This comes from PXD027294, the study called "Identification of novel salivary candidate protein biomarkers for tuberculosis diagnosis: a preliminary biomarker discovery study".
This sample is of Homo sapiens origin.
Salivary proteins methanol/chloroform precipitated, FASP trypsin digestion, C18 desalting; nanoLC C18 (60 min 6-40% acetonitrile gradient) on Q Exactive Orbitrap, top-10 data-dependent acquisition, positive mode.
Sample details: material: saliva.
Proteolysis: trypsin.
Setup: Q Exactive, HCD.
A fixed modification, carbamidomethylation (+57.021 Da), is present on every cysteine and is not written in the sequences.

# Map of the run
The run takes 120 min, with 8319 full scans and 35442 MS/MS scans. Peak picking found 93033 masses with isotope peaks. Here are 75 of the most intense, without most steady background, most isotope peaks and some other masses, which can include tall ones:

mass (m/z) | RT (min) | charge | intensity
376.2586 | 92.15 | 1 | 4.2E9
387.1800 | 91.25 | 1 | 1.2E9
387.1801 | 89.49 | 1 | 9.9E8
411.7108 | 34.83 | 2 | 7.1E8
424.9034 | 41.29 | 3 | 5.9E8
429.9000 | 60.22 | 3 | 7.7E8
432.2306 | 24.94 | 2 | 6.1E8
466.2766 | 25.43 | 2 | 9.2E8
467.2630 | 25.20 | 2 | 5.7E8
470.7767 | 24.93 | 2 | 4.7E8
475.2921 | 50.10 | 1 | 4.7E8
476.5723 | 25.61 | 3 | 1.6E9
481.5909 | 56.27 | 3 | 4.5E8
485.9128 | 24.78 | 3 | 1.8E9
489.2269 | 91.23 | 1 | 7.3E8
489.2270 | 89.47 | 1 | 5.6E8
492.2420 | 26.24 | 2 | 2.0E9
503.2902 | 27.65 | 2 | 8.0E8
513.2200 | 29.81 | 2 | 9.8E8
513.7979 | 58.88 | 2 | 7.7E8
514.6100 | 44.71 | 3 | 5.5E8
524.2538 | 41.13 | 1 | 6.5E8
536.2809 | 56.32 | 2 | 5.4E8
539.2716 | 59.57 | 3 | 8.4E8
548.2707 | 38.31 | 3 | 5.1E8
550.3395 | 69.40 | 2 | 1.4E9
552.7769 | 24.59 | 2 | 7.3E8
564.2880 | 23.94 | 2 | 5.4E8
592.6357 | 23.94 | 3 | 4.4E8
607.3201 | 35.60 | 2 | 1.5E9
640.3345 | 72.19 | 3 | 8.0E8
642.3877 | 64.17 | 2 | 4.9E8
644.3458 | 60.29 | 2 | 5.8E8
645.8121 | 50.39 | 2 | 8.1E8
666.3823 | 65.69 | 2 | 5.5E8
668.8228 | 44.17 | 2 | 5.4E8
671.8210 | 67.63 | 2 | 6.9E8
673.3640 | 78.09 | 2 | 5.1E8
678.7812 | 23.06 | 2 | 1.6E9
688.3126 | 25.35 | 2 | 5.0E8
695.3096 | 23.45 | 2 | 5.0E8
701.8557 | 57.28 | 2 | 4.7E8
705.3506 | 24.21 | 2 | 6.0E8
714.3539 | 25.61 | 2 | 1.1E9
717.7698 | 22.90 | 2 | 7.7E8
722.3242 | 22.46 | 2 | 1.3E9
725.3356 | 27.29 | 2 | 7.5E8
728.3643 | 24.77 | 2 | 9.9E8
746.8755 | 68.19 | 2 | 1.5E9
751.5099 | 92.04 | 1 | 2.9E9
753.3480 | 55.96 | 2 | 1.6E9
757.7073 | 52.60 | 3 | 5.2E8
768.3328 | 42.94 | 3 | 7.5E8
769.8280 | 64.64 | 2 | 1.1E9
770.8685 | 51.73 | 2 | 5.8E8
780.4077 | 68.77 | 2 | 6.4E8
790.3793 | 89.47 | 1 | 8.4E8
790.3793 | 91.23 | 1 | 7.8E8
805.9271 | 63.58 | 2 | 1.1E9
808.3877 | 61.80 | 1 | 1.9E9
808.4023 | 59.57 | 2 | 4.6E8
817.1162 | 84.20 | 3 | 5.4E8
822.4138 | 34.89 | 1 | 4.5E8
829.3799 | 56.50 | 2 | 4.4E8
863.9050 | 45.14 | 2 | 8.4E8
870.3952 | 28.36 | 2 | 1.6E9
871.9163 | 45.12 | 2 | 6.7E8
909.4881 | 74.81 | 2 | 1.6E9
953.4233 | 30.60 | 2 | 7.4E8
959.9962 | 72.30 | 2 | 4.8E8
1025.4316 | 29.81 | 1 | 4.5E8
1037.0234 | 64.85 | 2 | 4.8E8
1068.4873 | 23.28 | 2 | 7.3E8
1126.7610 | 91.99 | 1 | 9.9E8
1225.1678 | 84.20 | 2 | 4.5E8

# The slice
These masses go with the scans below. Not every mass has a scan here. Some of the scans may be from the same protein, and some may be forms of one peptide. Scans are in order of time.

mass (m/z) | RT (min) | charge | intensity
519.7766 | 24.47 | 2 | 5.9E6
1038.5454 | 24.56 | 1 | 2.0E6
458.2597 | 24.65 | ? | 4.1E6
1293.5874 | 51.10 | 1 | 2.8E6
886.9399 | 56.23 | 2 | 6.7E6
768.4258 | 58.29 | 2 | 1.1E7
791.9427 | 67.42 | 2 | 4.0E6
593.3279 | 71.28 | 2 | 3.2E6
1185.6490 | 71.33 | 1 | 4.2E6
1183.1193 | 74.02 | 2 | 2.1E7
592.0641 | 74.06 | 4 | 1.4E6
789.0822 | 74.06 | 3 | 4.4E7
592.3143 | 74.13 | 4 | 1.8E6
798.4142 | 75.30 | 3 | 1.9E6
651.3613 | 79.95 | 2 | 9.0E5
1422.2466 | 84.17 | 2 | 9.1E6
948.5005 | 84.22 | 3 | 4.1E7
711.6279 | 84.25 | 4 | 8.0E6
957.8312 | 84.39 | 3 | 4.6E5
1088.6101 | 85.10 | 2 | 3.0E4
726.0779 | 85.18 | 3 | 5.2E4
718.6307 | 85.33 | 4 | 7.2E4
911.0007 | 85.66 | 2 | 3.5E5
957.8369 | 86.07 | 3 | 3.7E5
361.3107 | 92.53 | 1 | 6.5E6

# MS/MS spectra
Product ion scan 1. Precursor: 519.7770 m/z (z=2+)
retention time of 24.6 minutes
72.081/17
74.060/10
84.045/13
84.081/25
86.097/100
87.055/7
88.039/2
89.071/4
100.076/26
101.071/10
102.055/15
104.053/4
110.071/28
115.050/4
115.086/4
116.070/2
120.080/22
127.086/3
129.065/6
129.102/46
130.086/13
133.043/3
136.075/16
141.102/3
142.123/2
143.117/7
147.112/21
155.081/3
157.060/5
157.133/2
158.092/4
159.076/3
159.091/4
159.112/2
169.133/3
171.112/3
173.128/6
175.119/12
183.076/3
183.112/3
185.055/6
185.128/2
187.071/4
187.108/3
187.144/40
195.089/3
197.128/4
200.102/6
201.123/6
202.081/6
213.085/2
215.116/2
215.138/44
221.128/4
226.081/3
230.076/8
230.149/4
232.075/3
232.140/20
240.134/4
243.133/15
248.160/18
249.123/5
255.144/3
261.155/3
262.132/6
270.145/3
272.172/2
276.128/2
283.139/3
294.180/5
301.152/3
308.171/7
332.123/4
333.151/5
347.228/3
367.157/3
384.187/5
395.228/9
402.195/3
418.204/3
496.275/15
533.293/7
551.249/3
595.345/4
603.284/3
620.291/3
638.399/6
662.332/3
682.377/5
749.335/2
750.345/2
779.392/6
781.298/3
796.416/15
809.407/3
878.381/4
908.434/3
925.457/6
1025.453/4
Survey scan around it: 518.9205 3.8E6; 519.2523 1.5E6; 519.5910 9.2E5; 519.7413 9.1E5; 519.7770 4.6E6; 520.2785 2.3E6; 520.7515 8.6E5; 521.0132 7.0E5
Annotation: [(72.081, "Imm-V"), (74.060, "Imm-T"), (84.045, "Imm-E-H2O"), (84.081, "Imm-K-NH3"), (86.097, "Imm-L/I"), (87.055, "Imm-N"), (102.055, "Imm-E"), (120.080, "Imm-F"), (129.102, "y1-H2O"), (130.086, "y1-NH3"), (147.112, "y1"), (215.138, "a2"), (230.149, "y2-H2O"), (243.133, "b2"), (248.160, "y2"), (283.139, "internal NSV-H2O"), (301.152, "internal NSV"), (395.228, "y3"), (402.195, "internal NSVT"), (496.275, "y4"), (595.345, "y5"), (682.377, "y6"), (779.392, "y7-NH3"), (796.416, "y7"), (908.434, "y8-NH3"), (925.457, "y8")]
Rank 1: LENSVTFTK
Confidence: 99%

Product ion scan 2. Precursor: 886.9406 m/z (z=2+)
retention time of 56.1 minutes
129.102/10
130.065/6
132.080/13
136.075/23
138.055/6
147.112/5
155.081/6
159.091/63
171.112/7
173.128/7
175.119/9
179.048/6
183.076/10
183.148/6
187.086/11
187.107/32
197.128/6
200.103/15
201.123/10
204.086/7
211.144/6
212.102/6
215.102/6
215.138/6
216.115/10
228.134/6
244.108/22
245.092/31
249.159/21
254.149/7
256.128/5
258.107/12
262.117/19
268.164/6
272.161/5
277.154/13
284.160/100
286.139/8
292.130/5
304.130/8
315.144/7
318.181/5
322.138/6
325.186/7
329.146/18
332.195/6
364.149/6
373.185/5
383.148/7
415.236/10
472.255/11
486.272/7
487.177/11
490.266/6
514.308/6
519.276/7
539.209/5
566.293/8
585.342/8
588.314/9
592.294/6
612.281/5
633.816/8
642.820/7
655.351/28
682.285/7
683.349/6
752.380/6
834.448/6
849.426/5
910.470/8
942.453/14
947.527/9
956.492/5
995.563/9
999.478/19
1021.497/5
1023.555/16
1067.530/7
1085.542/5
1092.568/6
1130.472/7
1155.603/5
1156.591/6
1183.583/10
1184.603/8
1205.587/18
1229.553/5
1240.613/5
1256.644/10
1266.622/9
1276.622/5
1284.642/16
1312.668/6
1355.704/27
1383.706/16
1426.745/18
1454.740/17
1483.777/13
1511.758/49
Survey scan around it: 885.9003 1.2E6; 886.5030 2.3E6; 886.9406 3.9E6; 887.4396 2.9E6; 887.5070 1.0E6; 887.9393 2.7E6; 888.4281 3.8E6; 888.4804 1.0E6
Annotation: [(159.091, "Imm-W"), (183.076, "b2-NH3"), (200.103, "b2"), (228.134, "internal VAG"), (244.108, "y2-H2O"), (254.149, "internal GTL-H2O"), (256.128, "internal PGT"), (262.117, "y2"), (272.161, "internal GTL"), (315.144, "internal AGW"), (329.146, "b3"), (592.294, "b11²⁺"), (633.816, "b12-H2O²⁺"), (642.820, "b12²⁺"), (655.351, "b6"), (683.349, "b13-H2O²⁺"), (849.426, "b16²⁺"), (910.470, "b9"), (995.563, "a10"), (1023.555, "b10"), (1183.583, "b11"), (1256.644, "a12"), (1266.622, "b12-H2O"), (1284.642, "b12"), (1355.704, "a13"), (1383.706, "b13"), (1426.745, "y14-H2O"), (1454.740, "b14"), (1511.758, "b15")]
Rank 1: AQEGLRPGTLCTVAGWG
Confidence: 99%

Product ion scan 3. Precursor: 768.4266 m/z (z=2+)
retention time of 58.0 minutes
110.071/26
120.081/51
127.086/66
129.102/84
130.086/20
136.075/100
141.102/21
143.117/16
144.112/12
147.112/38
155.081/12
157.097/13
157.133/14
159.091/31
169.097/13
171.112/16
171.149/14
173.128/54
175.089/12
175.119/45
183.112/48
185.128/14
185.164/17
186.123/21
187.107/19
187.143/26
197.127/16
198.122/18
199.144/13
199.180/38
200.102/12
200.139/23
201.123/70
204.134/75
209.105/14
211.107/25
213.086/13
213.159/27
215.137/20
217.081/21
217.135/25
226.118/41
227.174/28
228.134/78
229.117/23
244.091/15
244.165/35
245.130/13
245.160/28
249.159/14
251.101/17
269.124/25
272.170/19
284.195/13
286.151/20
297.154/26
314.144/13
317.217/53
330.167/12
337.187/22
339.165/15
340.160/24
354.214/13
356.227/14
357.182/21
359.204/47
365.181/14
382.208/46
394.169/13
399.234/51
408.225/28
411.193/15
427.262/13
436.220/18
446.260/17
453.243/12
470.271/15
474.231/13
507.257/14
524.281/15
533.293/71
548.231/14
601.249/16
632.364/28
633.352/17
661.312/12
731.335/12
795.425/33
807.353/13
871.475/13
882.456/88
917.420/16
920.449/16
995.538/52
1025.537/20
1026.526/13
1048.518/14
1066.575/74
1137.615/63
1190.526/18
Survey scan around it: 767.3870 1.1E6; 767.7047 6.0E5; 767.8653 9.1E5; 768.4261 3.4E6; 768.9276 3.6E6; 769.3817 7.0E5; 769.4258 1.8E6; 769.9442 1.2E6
Annotation: [(129.102, "y1-H2O"), (130.086, "y1-NH3"), (136.075, "Imm-Y"), (147.112, "y1"), (186.123, "y2-H2O"), (187.107, "y2-NH3"), (200.139, "a2"), (204.134, "y2"), (211.107, "b2-NH3"), (228.134, "b2"), (317.217, "y3"), (330.167, "internal SEI"), (382.208, "b3-NH3"), (399.234, "b3"), (446.260, "y4"), (453.243, "b4-NH3"), (470.271, "b4"), (524.281, "b5-NH3"), (533.293, "y5"), (632.364, "y6"), (795.425, "y7"), (882.456, "y8"), (995.538, "y9"), (1066.575, "y10"), (1137.615, "y11")]
Rank 1: LNK(+43.01)AALSYVSEIGK
Confidence: 90%

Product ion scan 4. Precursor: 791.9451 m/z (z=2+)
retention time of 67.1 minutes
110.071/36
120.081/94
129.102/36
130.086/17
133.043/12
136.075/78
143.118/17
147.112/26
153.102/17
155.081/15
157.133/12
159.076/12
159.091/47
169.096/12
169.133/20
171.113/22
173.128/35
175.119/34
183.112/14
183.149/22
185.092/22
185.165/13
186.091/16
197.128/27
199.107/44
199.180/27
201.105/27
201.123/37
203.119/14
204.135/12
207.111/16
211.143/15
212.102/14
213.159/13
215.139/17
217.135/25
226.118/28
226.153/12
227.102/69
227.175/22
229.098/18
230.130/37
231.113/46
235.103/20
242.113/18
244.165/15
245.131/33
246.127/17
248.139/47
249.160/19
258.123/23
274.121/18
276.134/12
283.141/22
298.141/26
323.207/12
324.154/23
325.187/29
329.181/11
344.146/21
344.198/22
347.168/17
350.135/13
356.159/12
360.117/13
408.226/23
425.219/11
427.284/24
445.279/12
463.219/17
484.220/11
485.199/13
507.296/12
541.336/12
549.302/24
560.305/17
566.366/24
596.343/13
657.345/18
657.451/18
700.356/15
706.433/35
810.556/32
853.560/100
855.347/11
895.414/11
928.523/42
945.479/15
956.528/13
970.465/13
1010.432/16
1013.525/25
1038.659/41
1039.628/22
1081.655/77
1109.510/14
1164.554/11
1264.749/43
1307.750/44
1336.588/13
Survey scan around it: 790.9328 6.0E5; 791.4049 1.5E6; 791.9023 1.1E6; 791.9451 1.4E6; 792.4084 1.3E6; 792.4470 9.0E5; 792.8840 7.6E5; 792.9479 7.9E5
Annotation: [(120.081, "Imm-F"), (175.119, "y1"), (248.139, "a2"), (258.123, "b2-H2O"), (276.134, "b2"), (324.154, "internal PEP"), (356.159, "b3-NH3"), (425.219, "internal PMPV"), (427.284, "y7²⁺"), (484.220, "b4-H2O"), (485.199, "b4-NH3"), (541.336, "y9²⁺"), (853.560, "y7"), (1081.655, "y9"), (1307.750, "y11")]
Rank 1: QFPEPMPVVLK(+43.01)VR
Confidence: 40%

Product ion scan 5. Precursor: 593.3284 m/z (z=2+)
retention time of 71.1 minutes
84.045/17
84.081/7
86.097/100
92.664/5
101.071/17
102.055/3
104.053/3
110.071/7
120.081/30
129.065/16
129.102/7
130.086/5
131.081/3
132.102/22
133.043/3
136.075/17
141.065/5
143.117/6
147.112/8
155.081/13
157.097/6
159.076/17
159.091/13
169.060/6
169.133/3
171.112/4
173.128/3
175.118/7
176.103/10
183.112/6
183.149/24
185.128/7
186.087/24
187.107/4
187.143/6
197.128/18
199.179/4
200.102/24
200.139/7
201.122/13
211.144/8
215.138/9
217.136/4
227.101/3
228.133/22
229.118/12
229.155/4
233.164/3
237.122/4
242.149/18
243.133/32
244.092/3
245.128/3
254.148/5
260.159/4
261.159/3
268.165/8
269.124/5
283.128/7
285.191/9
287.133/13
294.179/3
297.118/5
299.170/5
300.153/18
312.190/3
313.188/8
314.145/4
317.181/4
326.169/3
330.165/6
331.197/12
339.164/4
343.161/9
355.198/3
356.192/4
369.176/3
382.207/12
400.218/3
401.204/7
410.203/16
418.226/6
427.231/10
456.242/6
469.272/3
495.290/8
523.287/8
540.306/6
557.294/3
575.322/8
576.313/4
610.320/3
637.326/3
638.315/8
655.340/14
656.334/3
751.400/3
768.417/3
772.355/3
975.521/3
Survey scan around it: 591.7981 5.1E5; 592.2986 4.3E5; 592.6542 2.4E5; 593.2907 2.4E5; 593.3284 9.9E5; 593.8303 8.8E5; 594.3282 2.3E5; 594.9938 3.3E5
Annotation: [(84.045, "Imm-Q-NH3"), (86.097, "Imm-L/I"), (101.071, "a2"), (129.065, "b2"), (132.102, "y1"), (200.102, "b3"), (242.149, "y2-H2O"), (243.133, "y2-NH3"), (260.159, "y2"), (269.124, "internal TGQ-H2O"), (285.191, "a4"), (287.133, "internal TGQ"), (299.170, "y3-H2O"), (300.153, "y3-NH3"), (313.188, "b4"), (317.181, "y3"), (330.165, "internal DIT"), (343.161, "internal NLD"), (356.192, "internal GALN"), (400.218, "y4-H2O"), (401.204, "y4-NH3"), (410.203, "b5-NH3"), (418.226, "y4"), (427.231, "b5"), (456.242, "internal LNLD"), (523.287, "b6-NH3"), (540.306, "b6"), (637.326, "b7-H2O"), (638.315, "b7-NH3"), (655.340, "b7"), (751.400, "b8-NH3"), (768.417, "b8")]
Rank 1: AGALNLDITGQL
Confidence: 99%

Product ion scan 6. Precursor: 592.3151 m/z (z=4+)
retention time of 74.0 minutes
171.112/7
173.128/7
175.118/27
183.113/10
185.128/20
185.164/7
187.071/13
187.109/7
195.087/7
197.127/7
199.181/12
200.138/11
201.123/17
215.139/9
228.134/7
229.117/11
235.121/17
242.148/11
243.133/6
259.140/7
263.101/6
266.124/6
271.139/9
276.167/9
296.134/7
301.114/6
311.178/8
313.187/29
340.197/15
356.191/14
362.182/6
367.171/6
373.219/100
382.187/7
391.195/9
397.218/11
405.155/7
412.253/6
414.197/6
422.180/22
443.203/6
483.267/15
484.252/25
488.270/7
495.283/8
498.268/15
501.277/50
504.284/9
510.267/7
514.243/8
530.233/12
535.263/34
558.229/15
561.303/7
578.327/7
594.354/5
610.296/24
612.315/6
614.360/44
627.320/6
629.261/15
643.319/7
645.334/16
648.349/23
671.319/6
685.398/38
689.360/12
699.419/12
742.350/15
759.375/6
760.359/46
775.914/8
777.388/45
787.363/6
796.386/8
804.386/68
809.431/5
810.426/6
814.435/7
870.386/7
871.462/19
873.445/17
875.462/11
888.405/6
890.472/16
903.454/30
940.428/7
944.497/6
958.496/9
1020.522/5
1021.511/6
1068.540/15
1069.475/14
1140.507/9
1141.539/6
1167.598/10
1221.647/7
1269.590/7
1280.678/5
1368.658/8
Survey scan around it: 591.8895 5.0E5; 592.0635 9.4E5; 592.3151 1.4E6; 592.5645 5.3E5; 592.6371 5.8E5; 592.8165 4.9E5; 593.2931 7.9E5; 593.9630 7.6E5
Annotation: [(175.118, "y1"), (185.128, "b2"), (259.140, "y2-NH3"), (276.167, "y2"), (313.187, "b3"), (356.191, "y3-NH3"), (373.219, "y3"), (382.187, "internal PHF"), (412.253, "b4"), (483.267, "y4-H2O"), (484.252, "y4-NH3"), (488.270, "b9-H2O²⁺"), (501.277, "y4"), (594.354, "b6-H2O"), (610.296, "internal PHFLD"), (614.360, "y5"), (685.398, "y6"), (814.435, "y7"), (871.462, "y8"), (958.496, "y9")]
Rank 1: ALQVTVPHFLDWSGEALQPTR picked at isotope +1
Confidence: 99%

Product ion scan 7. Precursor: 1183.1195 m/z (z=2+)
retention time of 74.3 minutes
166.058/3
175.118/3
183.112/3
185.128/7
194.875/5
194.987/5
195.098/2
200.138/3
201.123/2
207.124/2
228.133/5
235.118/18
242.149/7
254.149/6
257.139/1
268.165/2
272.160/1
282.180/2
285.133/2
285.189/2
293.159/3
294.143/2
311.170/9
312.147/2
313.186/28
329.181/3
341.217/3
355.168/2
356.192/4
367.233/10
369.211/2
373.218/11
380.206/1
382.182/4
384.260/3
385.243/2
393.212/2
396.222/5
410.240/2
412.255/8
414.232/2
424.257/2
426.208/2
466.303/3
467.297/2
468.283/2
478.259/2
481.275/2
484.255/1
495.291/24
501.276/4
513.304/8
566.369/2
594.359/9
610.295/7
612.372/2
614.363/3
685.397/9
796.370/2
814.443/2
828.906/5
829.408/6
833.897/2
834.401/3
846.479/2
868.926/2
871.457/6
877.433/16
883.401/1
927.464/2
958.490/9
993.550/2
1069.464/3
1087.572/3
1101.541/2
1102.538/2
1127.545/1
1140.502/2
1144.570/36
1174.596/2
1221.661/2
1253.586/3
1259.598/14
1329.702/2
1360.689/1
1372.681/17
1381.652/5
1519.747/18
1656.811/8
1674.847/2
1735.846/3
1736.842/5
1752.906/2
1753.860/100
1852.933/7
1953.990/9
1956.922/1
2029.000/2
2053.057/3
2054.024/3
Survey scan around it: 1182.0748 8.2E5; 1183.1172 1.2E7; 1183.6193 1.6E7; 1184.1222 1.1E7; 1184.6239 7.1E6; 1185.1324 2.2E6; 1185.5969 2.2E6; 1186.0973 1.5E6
Annotation: [(175.118, "y1"), (183.112, "internal VT-H2O"), (185.128, "b2"), (200.138, "internal QV-CO"), (201.123, "internal VT"), (207.124, "internal PH-CO"), (228.133, "internal QV"), (235.118, "internal PH"), (242.149, "internal LQ"), (257.139, "internal HF-CO"), (285.133, "internal HF"), (285.189, "a3"), (311.170, "internal QVT-H2O"), (313.186, "b3"), (329.181, "internal QVT"), (341.217, "internal LQV"), (356.192, "y3-NH3"), (373.218, "y3"), (384.260, "a4"), (410.240, "internal ALQP"), (412.255, "b4"), (484.255, "y4-NH3"), (495.291, "b5-H2O"), (501.276, "y4"), (513.304, "b5"), (594.359, "b6-H2O"), (610.295, "internal PHFLD"), (612.372, "b6"), (614.363, "y5"), (685.397, "y6"), (796.370, "internal PHFLDW"), (814.443, "y7"), (828.906, "y14²⁺"), (829.408, "y14²⁺ isotope"), (846.479, "b8"), (868.926, "y15-NH3²⁺"), (871.457, "y8"), (877.433, "y15²⁺"), (958.490, "y9"), (993.550, "b9"), (1127.545, "y10-NH3"), (1144.570, "y10"), (1174.596, "prec-NH3²⁺"), (1221.661, "b11"), (1259.598, "y11"), (1372.681, "y12"), (1519.747, "y13"), (1656.811, "y14"), (1735.846, "y15-H2O"), (1736.842, "y15-NH3"), (1753.860, "y15"), (1852.933, "y16"), (1953.990, "y17"), (2053.057, "y18")]
Rank 1: ALQVTVPHFLDWSGEALQPTR
Confidence: 99%

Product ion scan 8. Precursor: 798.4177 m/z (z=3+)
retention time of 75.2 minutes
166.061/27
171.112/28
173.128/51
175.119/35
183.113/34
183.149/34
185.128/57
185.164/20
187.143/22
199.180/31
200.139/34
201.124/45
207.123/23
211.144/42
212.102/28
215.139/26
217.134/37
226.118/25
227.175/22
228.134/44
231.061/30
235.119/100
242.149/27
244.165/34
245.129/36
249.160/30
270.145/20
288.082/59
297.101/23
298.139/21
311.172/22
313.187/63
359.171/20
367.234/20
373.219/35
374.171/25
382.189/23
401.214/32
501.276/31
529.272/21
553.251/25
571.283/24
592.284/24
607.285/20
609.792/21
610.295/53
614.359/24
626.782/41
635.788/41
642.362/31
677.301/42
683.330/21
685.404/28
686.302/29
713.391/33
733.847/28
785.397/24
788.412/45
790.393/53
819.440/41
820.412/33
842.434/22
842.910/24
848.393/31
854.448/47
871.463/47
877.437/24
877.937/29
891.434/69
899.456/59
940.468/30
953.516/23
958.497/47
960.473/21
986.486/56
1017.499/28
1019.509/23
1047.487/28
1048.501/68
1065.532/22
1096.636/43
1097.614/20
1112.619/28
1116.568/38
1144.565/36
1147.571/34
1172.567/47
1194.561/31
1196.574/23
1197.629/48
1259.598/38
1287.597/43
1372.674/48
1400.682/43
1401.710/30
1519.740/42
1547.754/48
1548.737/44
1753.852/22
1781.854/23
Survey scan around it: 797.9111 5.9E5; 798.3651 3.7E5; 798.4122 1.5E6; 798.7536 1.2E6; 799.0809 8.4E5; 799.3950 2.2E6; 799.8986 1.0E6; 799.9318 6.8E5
Against scan 7, the neutral mass is about 28.01 Da heavier. The peaks in common include that scan's b2, b3 and y1. Moved by the same mass: scan 7's y4 to 529.272, y5 to 642.362, y6 to 713.391, y7 to 842.434, y8 to 899.456.
Annotation: [(175.119, "y1"), (185.128, "b2"), (313.187, "b3"), (382.189, "internal PHF"), (401.214, "y3"), (529.272, "y4"), (610.295, "internal PHFLD"), (635.788, "y11-NH3²⁺"), (642.362, "y5"), (713.391, "y6"), (842.434, "y7"), (842.910, "y14²⁺"), (891.434, "y15²⁺"), (899.456, "y8"), (986.486, "y9"), (1172.567, "y10"), (1287.597, "y11"), (1400.682, "y12"), (1547.754, "y13"), (1781.854, "y15")]
Rank 1: ALQVTVPHFLDWSGEALQPT(+27.99)R
Confidence: 70%
Lower-ranked matches: ALQVTVPHFLDWS(+27.99)GEALQPTR (10%)

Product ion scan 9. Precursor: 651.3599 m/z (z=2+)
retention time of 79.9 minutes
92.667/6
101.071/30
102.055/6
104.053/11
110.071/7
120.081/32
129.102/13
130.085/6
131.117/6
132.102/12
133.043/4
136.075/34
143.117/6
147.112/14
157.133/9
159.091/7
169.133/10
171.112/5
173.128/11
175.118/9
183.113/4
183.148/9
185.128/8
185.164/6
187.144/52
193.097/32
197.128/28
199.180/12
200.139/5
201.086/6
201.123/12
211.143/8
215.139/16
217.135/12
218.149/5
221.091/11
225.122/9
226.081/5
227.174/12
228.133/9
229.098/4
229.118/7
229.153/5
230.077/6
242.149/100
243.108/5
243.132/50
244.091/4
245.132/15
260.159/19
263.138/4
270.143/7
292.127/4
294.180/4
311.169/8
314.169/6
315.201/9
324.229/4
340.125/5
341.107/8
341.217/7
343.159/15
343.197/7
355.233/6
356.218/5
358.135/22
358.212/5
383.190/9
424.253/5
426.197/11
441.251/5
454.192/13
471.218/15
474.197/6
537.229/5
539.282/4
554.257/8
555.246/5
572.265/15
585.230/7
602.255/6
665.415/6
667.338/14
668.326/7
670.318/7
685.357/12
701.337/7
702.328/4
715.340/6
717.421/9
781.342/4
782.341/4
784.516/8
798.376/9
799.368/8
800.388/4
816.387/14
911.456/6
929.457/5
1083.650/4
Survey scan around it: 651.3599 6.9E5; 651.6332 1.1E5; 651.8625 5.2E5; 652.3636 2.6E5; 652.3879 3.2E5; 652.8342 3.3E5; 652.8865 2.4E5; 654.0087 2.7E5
Annotation: [(101.071, "Imm-Q"), (104.053, "Imm-M"), (132.102, "y1"), (187.144, "a2"), (197.128, "b2-H2O"), (215.139, "b2"), (242.149, "y2-H2O"), (243.132, "y2-NH3"), (260.159, "y2"), (315.201, "a3"), (343.159, "internal NDI"), (343.197, "b3"), (355.233, "y3-H2O"), (356.218, "y3-NH3"), (358.135, "internal QND"), (471.218, "internal IQND"), (474.197, "internal NDIM"), (554.257, "b5-H2O"), (555.246, "b5-NH3"), (572.265, "b5"), (667.338, "b6-H2O"), (668.326, "b6-NH3"), (685.357, "b6"), (798.376, "b7-H2O"), (799.368, "b7-NH3"), (816.387, "b7"), (911.456, "b8-H2O")]
Rank 1: TIQNDIMLLQL
Confidence: 99%

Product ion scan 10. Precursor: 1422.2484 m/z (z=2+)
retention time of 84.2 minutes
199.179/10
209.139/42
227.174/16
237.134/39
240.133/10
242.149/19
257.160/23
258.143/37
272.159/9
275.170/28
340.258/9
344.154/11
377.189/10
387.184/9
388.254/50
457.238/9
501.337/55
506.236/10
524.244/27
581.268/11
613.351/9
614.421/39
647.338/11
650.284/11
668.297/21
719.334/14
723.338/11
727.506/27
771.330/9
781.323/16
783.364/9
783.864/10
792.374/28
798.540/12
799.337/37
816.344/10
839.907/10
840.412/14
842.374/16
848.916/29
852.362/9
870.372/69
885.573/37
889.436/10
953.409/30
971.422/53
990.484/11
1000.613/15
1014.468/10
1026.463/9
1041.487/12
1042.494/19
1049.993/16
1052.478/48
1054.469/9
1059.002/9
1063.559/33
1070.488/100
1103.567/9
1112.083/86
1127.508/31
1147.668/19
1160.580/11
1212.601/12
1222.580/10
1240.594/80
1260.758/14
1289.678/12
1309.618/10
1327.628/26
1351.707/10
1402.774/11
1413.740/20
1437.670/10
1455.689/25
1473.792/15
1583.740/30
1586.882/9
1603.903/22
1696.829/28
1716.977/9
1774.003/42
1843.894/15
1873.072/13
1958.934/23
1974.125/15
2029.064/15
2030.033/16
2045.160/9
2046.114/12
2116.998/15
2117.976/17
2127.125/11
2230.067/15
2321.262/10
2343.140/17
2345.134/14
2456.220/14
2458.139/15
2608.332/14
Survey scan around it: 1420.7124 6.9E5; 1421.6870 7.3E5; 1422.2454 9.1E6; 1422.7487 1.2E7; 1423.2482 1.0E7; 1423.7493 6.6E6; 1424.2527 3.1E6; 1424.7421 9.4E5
Annotation: [(199.179, "internal LL-CO"), (209.139, "a2"), (227.174, "internal LL"), (237.134, "b2"), (242.149, "internal QL"), (257.160, "y2-H2O"), (258.143, "y2-NH3"), (272.159, "internal ATV"), (275.170, "y2"), (340.258, "internal LLL"), (344.154, "internal SQQ"), (377.189, "b4-H2O"), (387.184, "internal VGTE"), (388.254, "y3"), (457.238, "internal LSQQ"), (501.337, "y4"), (506.236, "b5-H2O"), (524.244, "b5"), (581.268, "b6"), (614.421, "y5"), (650.284, "b7-H2O"), (668.297, "b7"), (719.334, "b15-H2O²⁺"), (727.506, "y6"), (781.323, "b8-H2O"), (783.364, "b16-H2O²⁺"), (783.864, "b16-NH3²⁺"), (792.374, "b16²⁺"), (798.540, "y7"), (799.337, "b8"), (839.907, "b17-H2O²⁺"), (840.412, "b17-NH3²⁺"), (842.374, "a9"), (848.916, "b17²⁺"), (852.362, "b9-H2O"), (870.372, "b9"), (885.573, "y8"), (953.409, "b10-H2O"), (971.422, "b10"), (1014.468, "b20-H2O²⁺"), (1042.494, "a11"), (1049.993, "b21-H2O²⁺"), (1052.478, "b11-H2O"), (1059.002, "b21²⁺"), (1070.488, "b11"), (1127.508, "b12"), (1147.668, "y10"), (1212.601, "a13"), (1222.580, "b13-H2O"), (1240.594, "b13"), (1260.758, "y11"), (1309.618, "b14-H2O"), (1327.628, "b14"), (1413.740, "prec-NH3²⁺"), (1437.670, "b15-H2O"), (1455.689, "b15"), (1583.740, "b16"), (1586.882, "y14-NH3"), (1603.903, "y14"), (1696.829, "b17"), (1716.977, "y15"), (1774.003, "y16"), (1843.894, "b18"), (1873.072, "y17"), (1958.934, "b19"), (1974.125, "y18"), (2045.160, "y19"), (2116.998, "b21"), (2230.067, "b22"), (2343.140, "b23"), (2456.220, "b24")]
Rank 1: HVGTEGSMATVGLSQQLFDSALLLLQK
Confidence: 99%

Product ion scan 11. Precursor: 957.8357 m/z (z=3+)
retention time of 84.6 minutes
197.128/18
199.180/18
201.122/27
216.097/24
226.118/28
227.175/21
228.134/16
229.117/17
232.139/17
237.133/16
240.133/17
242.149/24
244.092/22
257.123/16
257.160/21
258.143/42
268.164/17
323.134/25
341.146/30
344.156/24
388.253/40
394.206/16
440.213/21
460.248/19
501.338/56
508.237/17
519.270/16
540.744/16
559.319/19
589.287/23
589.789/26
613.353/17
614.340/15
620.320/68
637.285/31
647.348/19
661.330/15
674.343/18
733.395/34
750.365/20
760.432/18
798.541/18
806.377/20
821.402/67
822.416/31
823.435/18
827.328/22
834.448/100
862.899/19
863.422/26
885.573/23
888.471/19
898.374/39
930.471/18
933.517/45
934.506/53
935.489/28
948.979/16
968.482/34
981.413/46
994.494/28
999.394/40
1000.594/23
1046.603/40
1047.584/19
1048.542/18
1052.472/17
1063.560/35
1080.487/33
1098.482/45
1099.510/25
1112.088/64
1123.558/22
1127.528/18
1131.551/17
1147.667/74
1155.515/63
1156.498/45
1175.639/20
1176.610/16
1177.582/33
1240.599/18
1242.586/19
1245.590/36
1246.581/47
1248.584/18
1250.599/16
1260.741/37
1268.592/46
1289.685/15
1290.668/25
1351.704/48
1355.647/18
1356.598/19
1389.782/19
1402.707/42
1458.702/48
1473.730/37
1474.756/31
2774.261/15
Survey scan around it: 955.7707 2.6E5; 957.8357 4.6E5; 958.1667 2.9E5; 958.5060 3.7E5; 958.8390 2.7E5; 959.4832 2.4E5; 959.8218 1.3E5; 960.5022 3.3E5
Against scan 10, the neutral mass is about 28.00 Da heavier. Recurring here: scan 10's b2, y3, y4, y7, y8, y10 and y11. Moved by the same mass: scan 10's b8 to 827.328, b9 to 898.374, b11 to 1098.482, b12 to 1155.515, b13 to 1268.592.
Annotation: [(237.133, "b2"), (257.160, "y2-H2O"), (258.143, "y2-NH3"), (344.156, "internal SQQ"), (388.253, "y3"), (501.338, "y4"), (540.744, "b11-H2O²⁺"), (798.541, "y7"), (806.377, "b16²⁺"), (827.328, "b8"), (885.573, "y8"), (898.374, "b9"), (981.413, "b10-H2O"), (1000.594, "y9"), (1080.487, "b11-H2O"), (1098.482, "b11"), (1147.667, "y10"), (1155.515, "b12"), (1177.582, "b23-NH3²⁺"), (1240.599, "a13"), (1250.599, "b13-H2O"), (1260.741, "y11"), (1268.592, "b13"), (1289.685, "y24²⁺"), (1290.668, "b25-NH3²⁺"), (1355.647, "b14")]
Rank 1: HVGTEGS(+27.99)MATVGLSQQLFDSALLLLQK
Confidence: 55%
Lower-ranked matches: HVGT(+27.99)EGSMATVGLSQQLFDSALLLLQK (30%)

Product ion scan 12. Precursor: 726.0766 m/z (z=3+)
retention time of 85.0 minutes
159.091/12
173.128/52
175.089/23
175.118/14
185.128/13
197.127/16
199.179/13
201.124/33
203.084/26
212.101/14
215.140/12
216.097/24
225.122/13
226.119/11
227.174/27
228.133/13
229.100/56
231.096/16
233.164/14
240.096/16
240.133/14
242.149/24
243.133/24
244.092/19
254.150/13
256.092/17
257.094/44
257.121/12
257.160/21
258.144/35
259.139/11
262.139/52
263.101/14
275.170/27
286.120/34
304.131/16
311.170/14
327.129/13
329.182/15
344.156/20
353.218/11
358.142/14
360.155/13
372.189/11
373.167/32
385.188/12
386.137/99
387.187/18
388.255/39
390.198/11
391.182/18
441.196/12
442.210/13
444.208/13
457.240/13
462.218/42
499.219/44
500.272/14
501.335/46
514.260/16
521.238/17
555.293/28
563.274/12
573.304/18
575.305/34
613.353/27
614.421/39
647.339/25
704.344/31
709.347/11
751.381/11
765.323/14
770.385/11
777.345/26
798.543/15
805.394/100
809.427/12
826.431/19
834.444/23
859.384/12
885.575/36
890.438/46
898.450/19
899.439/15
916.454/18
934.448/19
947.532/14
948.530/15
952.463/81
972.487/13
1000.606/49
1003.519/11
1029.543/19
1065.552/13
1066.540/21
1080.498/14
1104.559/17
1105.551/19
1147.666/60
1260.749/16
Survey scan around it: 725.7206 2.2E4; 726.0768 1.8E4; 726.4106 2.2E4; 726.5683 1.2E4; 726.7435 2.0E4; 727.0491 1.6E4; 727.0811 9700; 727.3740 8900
Against scan 10, this peptide measures about 667.27 Da lighter. Shared peaks include that scan's y2, y3, y4, y5, y7, y8, y10 and y11. Shifted by that mass: scan 10's b16 to 916.454 (b9 here), b17 to 1029.543 (b10 here).
Annotation: [(175.089, "a2"), (203.084, "b2"), (257.160, "y2-H2O"), (258.144, "y2-NH3"), (275.170, "y2"), (286.120, "b3-H2O"), (304.131, "b3"), (311.170, "internal LSQ-H2O"), (329.182, "internal LSQ"), (344.156, "internal SQQ"), (385.188, "b4-H2O"), (387.187, "internal DSAL"), (388.255, "y3"), (442.210, "b5-H2O"), (457.240, "internal LSQQ"), (501.335, "y4"), (555.293, "b6-H2O"), (573.304, "b6"), (614.421, "y5"), (770.385, "b8-H2O"), (798.543, "y7"), (885.575, "y8"), (898.450, "b9-H2O"), (916.454, "b9"), (1000.606, "y9"), (1029.543, "b10"), (1147.666, "y10"), (1260.749, "y11")]
Rank 1: MATVGLSQQLFDSALLLLQK
Confidence: 99%

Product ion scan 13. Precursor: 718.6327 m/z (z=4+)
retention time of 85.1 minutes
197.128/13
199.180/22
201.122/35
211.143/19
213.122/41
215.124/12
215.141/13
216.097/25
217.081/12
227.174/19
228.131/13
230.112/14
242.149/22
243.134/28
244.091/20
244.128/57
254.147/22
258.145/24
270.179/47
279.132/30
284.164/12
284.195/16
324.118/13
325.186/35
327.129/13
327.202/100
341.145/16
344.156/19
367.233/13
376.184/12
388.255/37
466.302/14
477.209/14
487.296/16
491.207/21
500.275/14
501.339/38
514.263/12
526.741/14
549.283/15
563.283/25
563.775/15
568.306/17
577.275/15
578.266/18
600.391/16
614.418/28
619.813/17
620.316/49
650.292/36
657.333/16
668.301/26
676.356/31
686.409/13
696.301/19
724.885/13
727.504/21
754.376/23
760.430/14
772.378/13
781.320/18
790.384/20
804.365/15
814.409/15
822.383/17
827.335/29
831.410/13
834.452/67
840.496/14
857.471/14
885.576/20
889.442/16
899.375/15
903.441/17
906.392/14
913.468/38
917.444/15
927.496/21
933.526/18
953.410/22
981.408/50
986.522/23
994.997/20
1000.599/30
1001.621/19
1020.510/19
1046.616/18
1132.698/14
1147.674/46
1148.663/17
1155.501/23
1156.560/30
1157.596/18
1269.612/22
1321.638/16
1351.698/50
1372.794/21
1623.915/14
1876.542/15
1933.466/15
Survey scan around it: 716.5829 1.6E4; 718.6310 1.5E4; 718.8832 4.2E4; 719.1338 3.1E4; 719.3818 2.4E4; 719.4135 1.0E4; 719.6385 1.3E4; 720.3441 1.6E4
Annotation: [(258.145, "y2-NH3"), (388.255, "y3"), (491.207, "b10-H2O²⁺"), (501.339, "y4"), (578.266, "b12²⁺"), (614.418, "y5"), (650.292, "b7-H2O"), (668.301, "b7"), (686.409, "y12-NH3²⁺"), (727.504, "y6"), (781.320, "b8-H2O"), (885.576, "y8"), (981.408, "b10-H2O"), (1000.599, "y9"), (1147.674, "y10"), (1155.501, "b12")]
Rank 1: HVGTEGSMAT(+27.99)VGLSQQLFDSALLLLQK
Confidence: 25%
Lower-ranked matches: HVGTEGS(+27.99)MATVGLSQQLFDSALLLLQK (5%)

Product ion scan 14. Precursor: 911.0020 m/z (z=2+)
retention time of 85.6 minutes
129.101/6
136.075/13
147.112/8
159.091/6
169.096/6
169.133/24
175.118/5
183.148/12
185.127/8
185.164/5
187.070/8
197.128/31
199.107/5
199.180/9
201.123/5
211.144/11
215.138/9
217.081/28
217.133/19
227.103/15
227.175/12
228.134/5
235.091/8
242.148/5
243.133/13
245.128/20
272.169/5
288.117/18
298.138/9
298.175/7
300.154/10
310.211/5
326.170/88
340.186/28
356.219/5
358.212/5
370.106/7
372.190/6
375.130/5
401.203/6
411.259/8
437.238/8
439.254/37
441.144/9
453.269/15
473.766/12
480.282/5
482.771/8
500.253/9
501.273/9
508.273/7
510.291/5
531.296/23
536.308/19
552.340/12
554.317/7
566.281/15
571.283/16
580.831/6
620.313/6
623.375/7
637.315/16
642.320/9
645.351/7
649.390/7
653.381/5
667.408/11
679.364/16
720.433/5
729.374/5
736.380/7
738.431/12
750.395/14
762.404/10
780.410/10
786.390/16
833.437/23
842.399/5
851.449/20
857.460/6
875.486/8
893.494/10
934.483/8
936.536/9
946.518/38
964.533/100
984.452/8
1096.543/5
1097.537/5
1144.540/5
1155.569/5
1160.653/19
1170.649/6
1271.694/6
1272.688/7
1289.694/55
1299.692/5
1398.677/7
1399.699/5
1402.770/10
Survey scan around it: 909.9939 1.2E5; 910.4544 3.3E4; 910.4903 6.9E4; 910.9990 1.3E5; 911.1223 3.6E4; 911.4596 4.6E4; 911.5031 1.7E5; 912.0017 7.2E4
Annotation: [(169.096, "b2"), (217.081, "y2-H2O"), (235.091, "y2"), (288.117, "y3-H2O"), (298.138, "b3"), (300.154, "internal LAD"), (310.211, "internal LPV"), (326.170, "internal PVE"), (340.186, "internal EPL"), (356.219, "internal LEL"), (401.203, "y4-H2O"), (411.259, "internal TLPV"), (437.238, "internal PEPL"), (439.254, "internal LPVE"), (453.269, "internal PLEL"), (480.282, "a5"), (508.273, "b5"), (552.340, "internal PVELL"), (554.317, "internal PLELT"), (566.281, "internal PEPLE"), (623.375, "internal PVELLA"), (637.315, "b6"), (679.364, "internal PEPLEL"), (750.395, "b7"), (833.437, "b8-H2O"), (851.449, "b8"), (857.460, "y8"), (936.536, "a9"), (946.518, "b9-H2O"), (964.533, "b9"), (1160.653, "b11"), (1271.694, "b12-H2O"), (1272.688, "b12-H2O isotope"), (1289.694, "b12"), (1402.770, "b13")]
Rank 1: APEPLELTLPVELLADT
Confidence: 98%

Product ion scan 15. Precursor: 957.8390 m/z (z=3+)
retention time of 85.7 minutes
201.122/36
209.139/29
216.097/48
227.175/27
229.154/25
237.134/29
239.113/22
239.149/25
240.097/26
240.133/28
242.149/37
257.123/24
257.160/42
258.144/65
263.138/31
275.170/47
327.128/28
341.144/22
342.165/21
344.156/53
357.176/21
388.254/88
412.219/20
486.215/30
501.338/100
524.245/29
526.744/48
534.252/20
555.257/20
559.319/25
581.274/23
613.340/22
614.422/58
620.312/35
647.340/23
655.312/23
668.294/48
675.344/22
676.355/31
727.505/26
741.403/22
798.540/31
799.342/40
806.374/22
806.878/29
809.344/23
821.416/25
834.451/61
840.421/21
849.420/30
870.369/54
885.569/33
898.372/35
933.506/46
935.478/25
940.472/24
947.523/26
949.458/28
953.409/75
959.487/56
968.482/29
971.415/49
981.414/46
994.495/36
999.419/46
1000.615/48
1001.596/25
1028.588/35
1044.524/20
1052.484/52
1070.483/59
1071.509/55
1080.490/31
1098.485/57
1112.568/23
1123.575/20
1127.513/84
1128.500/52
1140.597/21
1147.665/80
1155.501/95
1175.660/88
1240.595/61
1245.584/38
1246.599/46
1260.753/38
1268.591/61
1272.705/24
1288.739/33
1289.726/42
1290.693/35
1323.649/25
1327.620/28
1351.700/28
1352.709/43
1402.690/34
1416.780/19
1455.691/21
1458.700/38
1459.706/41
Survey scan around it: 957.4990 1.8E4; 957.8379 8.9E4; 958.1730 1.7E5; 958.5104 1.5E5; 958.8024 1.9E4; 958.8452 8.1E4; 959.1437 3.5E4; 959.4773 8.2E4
Annotation: -
Rank 1: no reliable match

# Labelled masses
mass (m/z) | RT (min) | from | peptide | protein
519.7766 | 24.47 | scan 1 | LENSVTFTK | TMPRSS11D
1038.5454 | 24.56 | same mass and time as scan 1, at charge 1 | LENSVTFTK | TMPRSS11D
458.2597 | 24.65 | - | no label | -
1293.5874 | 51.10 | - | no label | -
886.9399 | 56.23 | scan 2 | AQEGLRPGTLCTVAGWG | CTSG
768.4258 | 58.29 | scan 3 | LNK(+43.01)AALSYVSEIGK | BPIFB2
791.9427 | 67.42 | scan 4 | QFPEPMPVVLK(+43.01)VR (only a guess) | BPIFB2, if the peptide is right
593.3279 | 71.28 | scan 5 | AGALNLDITGQL | BPIFB2
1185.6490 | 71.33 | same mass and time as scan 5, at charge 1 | AGALNLDITGQL | BPIFB2
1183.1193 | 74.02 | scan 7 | ALQVTVPHFLDWSGEALQPTR | BPIFB2
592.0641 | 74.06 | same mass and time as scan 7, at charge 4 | ALQVTVPHFLDWSGEALQPTR | BPIFB2
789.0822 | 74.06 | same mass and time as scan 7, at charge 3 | ALQVTVPHFLDWSGEALQPTR | BPIFB2
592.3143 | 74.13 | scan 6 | ALQVTVPHFLDWSGEALQPTR picked at isotope +1 | BPIFB2
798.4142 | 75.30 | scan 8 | ALQVTVPHFLDWSGEALQPT(+27.99)R (uncertain) | BPIFB2, if the peptide is right
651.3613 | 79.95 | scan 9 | TIQNDIMLLQL | CTSG
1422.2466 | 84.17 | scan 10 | HVGTEGSMATVGLSQQLFDSALLLLQK | BPIFB2
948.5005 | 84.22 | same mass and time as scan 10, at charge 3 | HVGTEGSMATVGLSQQLFDSALLLLQK | BPIFB2
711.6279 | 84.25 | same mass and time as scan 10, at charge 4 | HVGTEGSMATVGLSQQLFDSALLLLQK | BPIFB2
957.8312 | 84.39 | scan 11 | HVGTEGS(+27.99)MATVGLSQQLFDSALLLLQK (site uncertain) | BPIFB2
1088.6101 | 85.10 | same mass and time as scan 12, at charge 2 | MATVGLSQQLFDSALLLLQK | BPIFB2
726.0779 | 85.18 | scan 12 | MATVGLSQQLFDSALLLLQK | BPIFB2
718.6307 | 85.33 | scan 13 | HVGTEGSMAT(+27.99)VGLSQQLFDSALLLLQK (only a guess) | BPIFB2, if the peptide is right
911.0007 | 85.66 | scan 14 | APEPLELTLPVELLADT | BPIFB2
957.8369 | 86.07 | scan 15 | no label | -
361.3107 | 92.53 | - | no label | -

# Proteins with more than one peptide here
- Scans 2 and 9: 2 peptides of Cathepsin G (CTSG, P08311). These scans cover residues 104-114 and 132-148 of its 255 residues.
- Scans 3, 5, 6, 7, 10, 11, 12 and 14: 6 peptides of BPI fold-containing family B member 2 (BPIFB2, Q8N4F0). These scans cover residues 29-42, 48-68, 104-120 and 247-285 of its 458 residues. Scans 4, 8 and 13 may belong here too.